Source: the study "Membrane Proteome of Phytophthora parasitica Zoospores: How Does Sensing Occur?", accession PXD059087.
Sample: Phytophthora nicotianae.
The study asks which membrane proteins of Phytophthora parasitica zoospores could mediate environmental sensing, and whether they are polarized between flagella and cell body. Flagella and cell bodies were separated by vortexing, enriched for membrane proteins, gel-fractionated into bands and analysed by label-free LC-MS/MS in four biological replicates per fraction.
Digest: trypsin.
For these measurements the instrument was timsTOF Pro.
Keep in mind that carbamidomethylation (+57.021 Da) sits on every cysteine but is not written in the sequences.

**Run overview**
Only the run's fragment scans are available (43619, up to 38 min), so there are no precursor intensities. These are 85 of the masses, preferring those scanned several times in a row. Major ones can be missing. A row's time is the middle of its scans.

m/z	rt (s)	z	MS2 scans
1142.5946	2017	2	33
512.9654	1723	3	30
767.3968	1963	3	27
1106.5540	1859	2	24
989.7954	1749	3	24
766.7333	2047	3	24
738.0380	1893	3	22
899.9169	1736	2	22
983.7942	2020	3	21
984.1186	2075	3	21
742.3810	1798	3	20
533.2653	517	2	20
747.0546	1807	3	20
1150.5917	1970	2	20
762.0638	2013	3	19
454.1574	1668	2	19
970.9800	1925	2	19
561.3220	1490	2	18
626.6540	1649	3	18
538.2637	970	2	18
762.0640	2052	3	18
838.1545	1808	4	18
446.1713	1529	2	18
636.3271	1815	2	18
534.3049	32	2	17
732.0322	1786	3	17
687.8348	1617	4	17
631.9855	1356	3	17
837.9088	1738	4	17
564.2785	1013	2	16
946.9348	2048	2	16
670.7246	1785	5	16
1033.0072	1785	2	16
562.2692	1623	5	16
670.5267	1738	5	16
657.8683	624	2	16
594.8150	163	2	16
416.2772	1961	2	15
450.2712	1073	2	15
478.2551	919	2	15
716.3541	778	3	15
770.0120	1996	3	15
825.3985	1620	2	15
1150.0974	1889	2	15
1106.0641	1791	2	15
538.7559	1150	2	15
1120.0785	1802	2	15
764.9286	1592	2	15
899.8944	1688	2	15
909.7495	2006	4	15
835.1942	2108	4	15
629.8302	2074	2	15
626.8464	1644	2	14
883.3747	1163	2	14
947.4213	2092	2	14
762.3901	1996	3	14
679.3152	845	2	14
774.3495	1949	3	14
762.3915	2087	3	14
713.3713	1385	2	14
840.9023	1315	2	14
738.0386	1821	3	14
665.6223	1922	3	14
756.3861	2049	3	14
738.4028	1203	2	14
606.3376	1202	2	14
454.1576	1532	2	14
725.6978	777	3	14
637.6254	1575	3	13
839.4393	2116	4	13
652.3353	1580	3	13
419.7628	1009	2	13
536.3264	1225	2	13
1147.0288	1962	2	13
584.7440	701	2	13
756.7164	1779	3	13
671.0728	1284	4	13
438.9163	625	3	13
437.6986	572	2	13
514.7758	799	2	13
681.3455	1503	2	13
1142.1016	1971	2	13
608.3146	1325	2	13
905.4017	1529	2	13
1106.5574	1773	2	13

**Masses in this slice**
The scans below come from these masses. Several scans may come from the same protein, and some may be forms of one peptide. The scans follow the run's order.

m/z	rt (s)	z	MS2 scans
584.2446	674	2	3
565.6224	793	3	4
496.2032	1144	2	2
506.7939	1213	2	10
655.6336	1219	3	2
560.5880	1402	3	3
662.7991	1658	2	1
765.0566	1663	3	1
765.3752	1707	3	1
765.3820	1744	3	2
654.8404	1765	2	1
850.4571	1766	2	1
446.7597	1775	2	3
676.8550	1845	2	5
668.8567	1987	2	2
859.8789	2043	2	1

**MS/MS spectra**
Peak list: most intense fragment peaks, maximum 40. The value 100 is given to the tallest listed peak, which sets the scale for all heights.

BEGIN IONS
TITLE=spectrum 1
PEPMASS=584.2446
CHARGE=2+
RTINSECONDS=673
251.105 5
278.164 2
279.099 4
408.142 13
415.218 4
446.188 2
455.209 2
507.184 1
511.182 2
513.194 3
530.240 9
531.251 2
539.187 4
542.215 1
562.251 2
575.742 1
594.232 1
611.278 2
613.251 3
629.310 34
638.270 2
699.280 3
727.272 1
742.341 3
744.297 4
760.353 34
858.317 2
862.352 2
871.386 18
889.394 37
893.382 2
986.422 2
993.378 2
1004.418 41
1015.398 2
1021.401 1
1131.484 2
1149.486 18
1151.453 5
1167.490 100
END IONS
Fragment annotation: 251.105 a2 | 279.099 b2 | 408.142 b3 | 415.218 y3 | 530.240 y4 | 539.187 b4 | 575.742 p-NH3^2 | 629.310 y5 | 742.341 y6-H2O | 760.353 y6 | 871.386 y7-H2O | 889.394 y7 | 986.422 y8-H2O | 1004.418 y8 | 1167.490 p
Peptide call: YDEMVDHMK
Estimated probability: 99%
Not ruled out: none in contention
From: 14-3-3 protein (AM587_10008175, W2MRI8)

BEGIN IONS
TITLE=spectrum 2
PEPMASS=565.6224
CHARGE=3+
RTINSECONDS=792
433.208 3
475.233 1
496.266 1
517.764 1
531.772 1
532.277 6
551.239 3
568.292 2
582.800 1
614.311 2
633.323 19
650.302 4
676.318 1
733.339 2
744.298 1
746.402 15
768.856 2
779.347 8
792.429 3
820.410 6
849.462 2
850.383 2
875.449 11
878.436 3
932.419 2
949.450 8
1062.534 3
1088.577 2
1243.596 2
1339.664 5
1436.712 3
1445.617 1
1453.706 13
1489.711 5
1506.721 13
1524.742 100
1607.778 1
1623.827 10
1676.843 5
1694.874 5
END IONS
Fragment annotation: 433.208 y3 | 475.233 b9^2 | 531.772 b10^2 | 532.277 y4 | 633.323 y5 | 746.402 y6 | 820.410 b8 | 875.449 y7 | 932.419 b9-NH3 | 949.450 b9 | 1062.534 b10 | 1088.577 y9 | 1339.664 y11 | 1453.706 y12 | 1506.721 y13-H2O | 1524.742 y13 | 1623.827 y14
Peptide call: AVANNHNVELTVEER
Estimated probability: 99%
Not ruled out: none in contention
From: 14-3-3 protein (AM587_10008175, W2MRI8)

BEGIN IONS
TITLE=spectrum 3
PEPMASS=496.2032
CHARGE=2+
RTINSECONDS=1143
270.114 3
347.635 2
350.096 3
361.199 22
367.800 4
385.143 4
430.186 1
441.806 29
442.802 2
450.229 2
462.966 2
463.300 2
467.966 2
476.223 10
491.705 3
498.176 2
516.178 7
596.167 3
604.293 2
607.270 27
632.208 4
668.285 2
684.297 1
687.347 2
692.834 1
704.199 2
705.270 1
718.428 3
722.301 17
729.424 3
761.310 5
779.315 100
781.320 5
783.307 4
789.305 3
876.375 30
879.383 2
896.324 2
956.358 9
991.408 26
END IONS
Fragment annotation: 270.114 b3 | 361.199 y2 | 385.143 b4 | 476.223 y3 | 498.176 b5-H2O | 516.178 b5 | 607.270 y4 | 705.270 y5-NH3 | 722.301 y5 | 761.310 y6-H2O | 779.315 y6 | 876.375 y7
Peptide call: DPGDMDWR
Estimated probability: 99%
Not ruled out: none in contention
From: Counting factor associated protein D (AM587_10008143, A0A0W8BX39)

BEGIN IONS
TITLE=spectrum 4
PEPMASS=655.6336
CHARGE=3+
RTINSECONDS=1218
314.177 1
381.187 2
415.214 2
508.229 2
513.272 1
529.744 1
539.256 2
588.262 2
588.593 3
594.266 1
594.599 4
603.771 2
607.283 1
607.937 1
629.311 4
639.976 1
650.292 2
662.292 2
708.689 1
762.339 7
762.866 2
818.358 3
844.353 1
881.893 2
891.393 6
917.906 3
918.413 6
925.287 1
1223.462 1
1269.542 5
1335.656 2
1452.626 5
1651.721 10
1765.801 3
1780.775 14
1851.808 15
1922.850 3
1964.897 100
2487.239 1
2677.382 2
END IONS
Fragment annotation: 314.177 b3 | 415.214 y3 | 513.272 b5 | 529.744 b9-H2O^2 | 594.266 b10-H2O^2 | 629.311 y5 | 662.292 y10^2 | 762.339 y12^2 | 881.893 y14-H2O^2 | 917.906 y15-NH3^2 | 1452.626 y11 | 1651.721 y13 | 1780.775 y14 | 1851.808 y15 | 1964.897 p
Peptide call: LAEQAERYDEMVDHMK
Estimated probability: 99%
Not ruled out: none in contention
From: 14-3-3 protein (AM587_10008175, W2MRI8)

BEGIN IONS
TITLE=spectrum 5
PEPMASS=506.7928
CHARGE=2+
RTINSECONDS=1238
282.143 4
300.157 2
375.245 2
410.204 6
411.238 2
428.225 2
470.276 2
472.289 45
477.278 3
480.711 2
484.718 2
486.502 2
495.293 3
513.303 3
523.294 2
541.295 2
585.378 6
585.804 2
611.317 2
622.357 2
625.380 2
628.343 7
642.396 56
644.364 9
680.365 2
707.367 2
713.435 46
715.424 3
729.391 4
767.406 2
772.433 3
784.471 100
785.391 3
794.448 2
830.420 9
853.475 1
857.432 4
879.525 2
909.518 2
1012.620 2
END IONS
Fragment annotation: 282.143 b3-H2O | 300.157 b3 | 410.204 b5-H2O | 472.289 y4 | 513.303 a6 | 523.294 b6-H2O | 541.295 b6 | 585.378 y5 | 642.396 y6 | 713.435 y7 | 784.471 y8
Peptide call: EVAAGIPLSR
Estimated probability: 99%
Not ruled out: none in contention
From: palmitoyl-protein hydrolase (L915_03242, W2HG95)

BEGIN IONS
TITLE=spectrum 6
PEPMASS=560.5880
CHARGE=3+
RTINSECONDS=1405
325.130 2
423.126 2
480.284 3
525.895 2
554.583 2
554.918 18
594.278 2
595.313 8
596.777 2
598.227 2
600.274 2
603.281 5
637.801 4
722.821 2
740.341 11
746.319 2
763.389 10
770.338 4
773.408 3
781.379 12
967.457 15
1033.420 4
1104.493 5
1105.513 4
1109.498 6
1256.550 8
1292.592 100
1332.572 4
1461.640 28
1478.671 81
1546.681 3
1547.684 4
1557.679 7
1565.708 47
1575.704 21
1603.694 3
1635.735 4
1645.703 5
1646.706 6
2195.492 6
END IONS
Fragment annotation: 480.284 y4 | 554.583 p-H2O^3 | 554.918 p-NH3^3 | 594.278 y10-H2O^2 | 595.313 y5 | 603.281 y10^2 | 637.801 y11-H2O^2 | 781.379 y7 | 967.457 y8 | 1104.493 y9 | 1292.592 y11 | 1461.640 y12-NH3 | 1478.671 y12 | 1547.684 y13-H2O | 1565.708 y13
Peptide call: NSWSTHWGEDGYIK
Estimated probability: 99%
Not ruled out: none in contention
From: Counting factor associated protein D (AM587_10008143, A0A0W8BX39)

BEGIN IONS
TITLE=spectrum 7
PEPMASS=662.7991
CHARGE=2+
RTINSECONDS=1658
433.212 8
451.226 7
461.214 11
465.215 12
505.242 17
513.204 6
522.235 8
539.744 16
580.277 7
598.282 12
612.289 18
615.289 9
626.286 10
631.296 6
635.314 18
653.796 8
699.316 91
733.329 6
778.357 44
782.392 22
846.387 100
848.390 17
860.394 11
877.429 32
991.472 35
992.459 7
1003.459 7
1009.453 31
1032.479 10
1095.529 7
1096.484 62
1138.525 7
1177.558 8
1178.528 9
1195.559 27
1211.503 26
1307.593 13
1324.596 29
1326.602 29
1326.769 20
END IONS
Fragment annotation: 465.215 y4 | 513.204 internal-DSYF | 539.744 y9-H2O^2 | 612.289 y5 | 626.286 b5 | 653.796 p-H2O^2 | 699.316 y6 | 782.392 y7-CH4SO | 846.387 y7 | 860.394 b7 | 1009.453 y8 | 1032.479 y9-CH4SO | 1096.484 y9 | 1211.503 y10 | 1324.596 p
Peptide call: LDSYFSFM[Oxidation]GNK
Estimated probability: 99%
Not ruled out: none in contention
From: Uncharacterized protein (L917_02783, W2LV32)

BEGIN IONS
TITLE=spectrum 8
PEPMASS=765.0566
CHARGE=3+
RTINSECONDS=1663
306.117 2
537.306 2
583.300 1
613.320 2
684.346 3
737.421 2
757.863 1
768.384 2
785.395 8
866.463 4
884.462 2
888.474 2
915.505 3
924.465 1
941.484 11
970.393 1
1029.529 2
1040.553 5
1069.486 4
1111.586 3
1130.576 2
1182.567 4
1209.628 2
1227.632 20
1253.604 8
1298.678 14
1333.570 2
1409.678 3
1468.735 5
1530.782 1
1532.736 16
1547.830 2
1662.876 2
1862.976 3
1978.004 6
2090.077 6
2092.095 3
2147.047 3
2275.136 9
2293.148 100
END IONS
Fragment annotation: 583.300 y5 | 684.346 y6 | 785.395 y7 | 884.462 y8 | 888.474 y17^2 | 924.465 b18^2 | 941.484 y9 | 1040.553 y10 | 1069.486 b10 | 1111.586 y11 | 1182.567 b11 | 1253.604 b12 | 1547.830 y15 | 1662.876 y16 | 1862.976 y18 | 1978.004 y19 | 2147.047 b21 | 2293.148 p
Peptide call: SDLDSLDHSVLAVGVTTHNGQK
Estimated probability: 99%
Not ruled out: none in contention
From: Counting factor associated protein D (AM587_10008143, A0A0W8BX39)

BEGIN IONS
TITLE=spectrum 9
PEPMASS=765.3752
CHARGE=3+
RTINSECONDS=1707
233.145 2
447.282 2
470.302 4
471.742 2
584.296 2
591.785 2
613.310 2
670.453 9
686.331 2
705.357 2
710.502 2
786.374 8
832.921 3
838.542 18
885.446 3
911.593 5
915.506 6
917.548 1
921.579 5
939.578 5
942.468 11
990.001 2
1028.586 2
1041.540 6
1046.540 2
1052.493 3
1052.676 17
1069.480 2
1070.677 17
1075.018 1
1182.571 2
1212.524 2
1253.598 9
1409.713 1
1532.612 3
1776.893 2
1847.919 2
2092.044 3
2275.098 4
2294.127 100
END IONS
Compared with scan 8, this peptide measures about 0.96 Da heavier. Recurring here: scan 8's b10, b11 and b12.
Fragment annotation: 471.742 y9^2 | 591.785 b11^2 | 705.357 b14^2 | 786.374 y7 | 885.446 y8 | 942.468 y9 | 990.001 y19^2 | 1041.540 y10 | 1046.540 y20^2 | 1069.480 b10 | 1182.571 b11 | 1253.598 b12 | 1409.713 b14 | 1776.893 y17 | 1847.919 b18 | 2092.044 y20 | 2294.127 p
Peptide call: SDLDSLDHSVLAVGVTTHN[Deamidated]GQK
Estimated probability: 70%
Not ruled out: SDLDSLDHSVLAVGVTTHNGQ[Deamidated]K, 15%
Too few site-determining ions to place the modification firmly.
From: Counting factor associated protein D (AM587_10008143, A0A0W8BX39), if the peptide is right

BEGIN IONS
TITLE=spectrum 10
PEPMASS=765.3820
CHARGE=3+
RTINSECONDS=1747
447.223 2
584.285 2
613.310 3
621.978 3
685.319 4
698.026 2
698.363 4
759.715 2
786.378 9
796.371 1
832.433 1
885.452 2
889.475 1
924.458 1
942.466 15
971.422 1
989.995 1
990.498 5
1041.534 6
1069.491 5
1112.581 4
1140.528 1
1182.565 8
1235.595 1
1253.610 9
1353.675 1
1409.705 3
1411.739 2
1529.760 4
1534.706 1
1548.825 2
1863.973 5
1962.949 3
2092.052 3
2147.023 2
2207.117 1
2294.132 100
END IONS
Relative to scan 8, the neutral mass is about 0.98 Da heavier. The peaks in common include that scan's b10, b11, b12 and b18^2. Shifted by that mass: scan 8's y5 to 584.285, y6 to 685.319, y7 to 786.378, y8 to 885.452, y9 to 942.466.
Fragment annotation: 447.223 y4 | 584.285 y5 | 685.319 y6 | 759.715 p-NH3^3 | 786.378 y7 | 832.433 y16^2 | 885.452 y8 | 924.458 b18^2 | 942.466 y9 | 989.995 y19^2 | 1041.534 y10 | 1069.491 b10 | 1112.581 y11 | 1182.565 b11 | 1235.595 b12-H2O | 1253.610 b12 | 1409.705 b14 | 1411.739 y14 | 1548.825 y15 | 1863.973 y18 | 1962.949 b19 | 2092.052 y20 | 2207.117 y21 | 2294.132 p
Peptide call: SDLDSLDHSVLAVGVTTHN[Deamidated]GQK
Estimated probability: 85%
Not ruled out: SDLDSLDHSVLAVGVTTHNGQ[Deamidated]K, 15%
Too few site-determining ions to place the modification firmly.
From: Counting factor associated protein D (AM587_10008143, A0A0W8BX39)

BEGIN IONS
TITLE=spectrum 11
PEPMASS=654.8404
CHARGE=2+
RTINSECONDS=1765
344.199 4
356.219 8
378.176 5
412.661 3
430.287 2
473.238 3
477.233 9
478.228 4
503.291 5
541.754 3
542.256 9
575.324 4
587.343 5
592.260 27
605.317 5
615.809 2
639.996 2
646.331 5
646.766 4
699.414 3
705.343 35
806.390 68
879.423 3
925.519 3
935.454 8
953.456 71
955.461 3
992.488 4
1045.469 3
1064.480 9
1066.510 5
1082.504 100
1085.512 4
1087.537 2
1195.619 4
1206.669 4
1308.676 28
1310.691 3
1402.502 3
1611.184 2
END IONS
Fragment annotation: 356.219 b3 | 477.233 y5 | 503.291 b4 | 541.754 y10^2 | 592.260 y6 | 646.331 p-NH3^2 | 699.414 b6-H2O | 705.343 y7 | 806.390 y8 | 935.454 y9-H2O | 953.456 y9 | 1064.480 y10-H2O | 1082.504 y10 | 1308.676 p
Peptide call: LIEFTIDGGESK
Estimated probability: 99%
Not ruled out: none in contention
From: Transporter YwbF (AM587_10015506, W2N8E2)

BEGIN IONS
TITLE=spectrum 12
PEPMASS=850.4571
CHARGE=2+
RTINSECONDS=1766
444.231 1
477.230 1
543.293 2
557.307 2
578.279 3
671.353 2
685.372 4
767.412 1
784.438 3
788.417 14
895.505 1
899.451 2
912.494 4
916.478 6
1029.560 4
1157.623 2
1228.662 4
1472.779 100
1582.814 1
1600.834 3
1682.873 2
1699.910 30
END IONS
Fragment annotation: 477.230 y4 | 543.293 b5 | 557.307 internal-PFAQL | 578.279 y5 | 671.353 b6 | 685.372 internal-PFAQLQ | 767.412 b7-NH3 | 784.438 b7 | 788.417 y7 | 899.451 y8-NH3 | 912.494 b8 | 916.478 y8 | 1029.560 y9 | 1157.623 y10 | 1228.662 y11 | 1472.779 y13 | 1582.814 y14-H2O | 1600.834 y14 | 1699.910 p
Peptide call: VQPFAQLQPITDSQK
Estimated probability: 99%
Not ruled out: none in contention
From: Uncharacterized protein (L917_02783, W2LV32)

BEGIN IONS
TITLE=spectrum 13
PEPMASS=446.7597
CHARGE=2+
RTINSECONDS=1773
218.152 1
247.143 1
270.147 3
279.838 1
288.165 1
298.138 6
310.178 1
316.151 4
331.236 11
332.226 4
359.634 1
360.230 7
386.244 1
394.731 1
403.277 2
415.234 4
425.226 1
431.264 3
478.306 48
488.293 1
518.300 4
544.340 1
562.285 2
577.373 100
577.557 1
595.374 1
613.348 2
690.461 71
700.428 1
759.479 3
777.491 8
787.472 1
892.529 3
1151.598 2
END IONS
Fragment annotation: 218.152 y2 | 298.138 b3-H2O | 316.151 b3 | 331.236 y3 | 360.230 internal-LVF | 478.306 y4 | 562.285 b5 | 577.373 y5 | 690.461 y6 | 759.479 y7-H2O | 777.491 y7
Peptide call: DSLVFLAK
Estimated probability: 99%
Not ruled out: none in contention
From: 14-3-3 protein (AM587_10008175, W2MRI8)

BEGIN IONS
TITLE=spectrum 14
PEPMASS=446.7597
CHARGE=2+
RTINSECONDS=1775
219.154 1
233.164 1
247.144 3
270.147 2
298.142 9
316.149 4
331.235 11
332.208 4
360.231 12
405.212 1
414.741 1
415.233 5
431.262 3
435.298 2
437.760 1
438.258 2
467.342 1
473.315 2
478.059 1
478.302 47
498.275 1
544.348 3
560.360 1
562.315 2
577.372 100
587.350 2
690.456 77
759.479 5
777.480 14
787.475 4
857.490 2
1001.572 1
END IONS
Same precursor as scan 13 and at about the same time. Shared peaks include that scan's b3, y3, y4, y5, y6 and y7.
Fragment annotation: 247.144 internal-VF | 298.142 b3-H2O | 316.149 b3 | 331.235 y3 | 360.231 internal-LVF | 431.262 internal-VFLA | 437.760 p-H2O^2 | 473.315 internal-LVFL | 478.302 y4 | 577.372 y5 | 690.456 y6 | 759.479 y7-H2O | 777.480 y7
Peptide call: DSLVFLAK
Estimated probability: 99%
Not ruled out: none in contention
From: 14-3-3 protein (AM587_10008175, W2MRI8)

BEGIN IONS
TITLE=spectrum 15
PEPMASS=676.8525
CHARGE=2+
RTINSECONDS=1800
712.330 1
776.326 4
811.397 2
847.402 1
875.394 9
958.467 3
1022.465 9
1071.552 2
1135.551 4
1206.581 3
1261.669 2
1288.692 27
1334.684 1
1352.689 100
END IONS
Fragment annotation: 712.330 b6-CH4SO | 776.326 b6 | 811.397 b7-CH4SO | 847.402 a7 | 875.394 b7 | 958.467 b8-CH4SO | 1022.465 b8 | 1071.552 b9-CH4SO | 1135.551 b9 | 1206.581 b10 | 1352.689 p
Peptide call: [Acetyl]-M[Oxidation]DRDSLVFLAK
Estimated probability: 99%
Not ruled out: none in contention
From: 14-3-3 protein (AM587_10008175, W2MRI8)

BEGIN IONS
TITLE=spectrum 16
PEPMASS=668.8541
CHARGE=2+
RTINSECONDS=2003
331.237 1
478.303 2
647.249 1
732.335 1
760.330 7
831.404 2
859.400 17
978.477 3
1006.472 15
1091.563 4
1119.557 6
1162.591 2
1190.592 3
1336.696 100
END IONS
Compared with scan 15, the neutral mass is about 16.00 Da lighter. Shifted by that mass: that scan's b6 to 760.330, b7 to 859.400, b8 to 1006.472, b9 to 1119.557, b10 to 1190.592.
Fragment annotation: 331.237 y3 | 478.303 y4 | 647.249 b5 | 732.335 a6 | 760.330 b6 | 831.404 a7 | 859.400 b7 | 978.477 a8 | 1006.472 b8 | 1091.563 a9 | 1119.557 b9 | 1162.591 a10 | 1190.592 b10 | 1336.696 p
Peptide call: [Acetyl]-MDRDSLVFLAK
Estimated probability: 99%
Not ruled out: none in contention
From: 14-3-3 protein (AM587_10008175, W2MRI8)

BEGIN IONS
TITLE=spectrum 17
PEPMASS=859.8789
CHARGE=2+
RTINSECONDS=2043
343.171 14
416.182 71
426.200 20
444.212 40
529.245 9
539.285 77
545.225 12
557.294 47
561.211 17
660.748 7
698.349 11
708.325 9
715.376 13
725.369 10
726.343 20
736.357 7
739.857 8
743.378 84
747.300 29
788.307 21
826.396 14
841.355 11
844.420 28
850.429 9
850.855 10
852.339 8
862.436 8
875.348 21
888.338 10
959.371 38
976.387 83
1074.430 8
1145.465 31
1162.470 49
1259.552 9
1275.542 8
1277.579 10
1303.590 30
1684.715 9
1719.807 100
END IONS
Fragment annotation: 416.182 y4 | 426.200 b4-H2O | 444.212 b4 | 539.285 b5-H2O | 545.225 y5 | 557.294 b5 | 725.369 b6-H2O | 726.343 b6-NH3 | 743.378 b6 | 788.307 y7 | 826.396 b7-H2O | 844.420 b7 | 875.348 y8 | 959.371 y9-NH3 | 976.387 y9 | 1145.465 y10-NH3 | 1162.470 y10 | 1275.542 y11 | 1303.590 b11
Peptide call: DNLTLWTSDQEPDNA
Estimated probability: 99%
Not ruled out: none in contention
From: 14-3-3 protein (AM587_10008175, W2MRI8)

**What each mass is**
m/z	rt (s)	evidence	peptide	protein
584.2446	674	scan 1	YDEMVDHMK	14-3-3 protein (W2MRI8)
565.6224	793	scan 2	AVANNHNVELTVEER	14-3-3 protein (W2MRI8)
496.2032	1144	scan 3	DPGDMDWR	Counting factor associated protein D (A0A0W8BX39)
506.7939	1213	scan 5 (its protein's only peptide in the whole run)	EVAAGIPLSR	palmitoyl-protein hydrolase (W2HG95) (rests on one peptide)
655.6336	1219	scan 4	LAEQAERYDEMVDHMK	14-3-3 protein (W2MRI8)
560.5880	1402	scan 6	NSWSTHWGEDGYIK	Counting factor associated protein D (A0A0W8BX39)
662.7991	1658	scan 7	LDSYFSFM[Oxidation]GNK	Uncharacterized protein (W2LV32)
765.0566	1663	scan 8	SDLDSLDHSVLAVGVTTHNGQK	Counting factor associated protein D (A0A0W8BX39)
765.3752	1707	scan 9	SDLDSLDHSVLAVGVTTHN[Deamidated]GQK (uncertain)	Counting factor associated protein D (A0A0W8BX39), if the peptide is right
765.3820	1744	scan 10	SDLDSLDHSVLAVGVTTHN[Deamidated]GQK (site uncertain)	Counting factor associated protein D (A0A0W8BX39)
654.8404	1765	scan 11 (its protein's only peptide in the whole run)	LIEFTIDGGESK	Transporter YwbF (W2N8E2) (rests on one peptide)
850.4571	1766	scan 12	VQPFAQLQPITDSQK	Uncharacterized protein (W2LV32)
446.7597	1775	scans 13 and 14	DSLVFLAK	14-3-3 protein (W2MRI8)
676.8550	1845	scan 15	[Acetyl]-M[Oxidation]DRDSLVFLAK	14-3-3 protein (W2MRI8)
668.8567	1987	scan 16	[Acetyl]-MDRDSLVFLAK	14-3-3 protein (W2MRI8)
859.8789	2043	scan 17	DNLTLWTSDQEPDNA	14-3-3 protein (W2MRI8)

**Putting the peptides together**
- Scans 1, 2, 4, 13, 14, 15, 16 and 17: 6 peptides of 14-3-3 protein (AM587_10008175, W2MRI8). These scans cover residues 1-42 and 222-236 of its 249 residues.
- Scans 3, 6, 8 and 10: 3 peptides of Counting factor associated protein D (AM587_10008143, A0A0W8BX39). These scans cover residues 1351-1358, 1508-1529 and 1535-1548 of its 1569 residues. Scan 9 may belong here too.
- Scans 7 and 12: 2 peptides of Uncharacterized protein (L917_02783, W2LV32). These scans cover residues 29-43 and 172-182 of its 245 residues.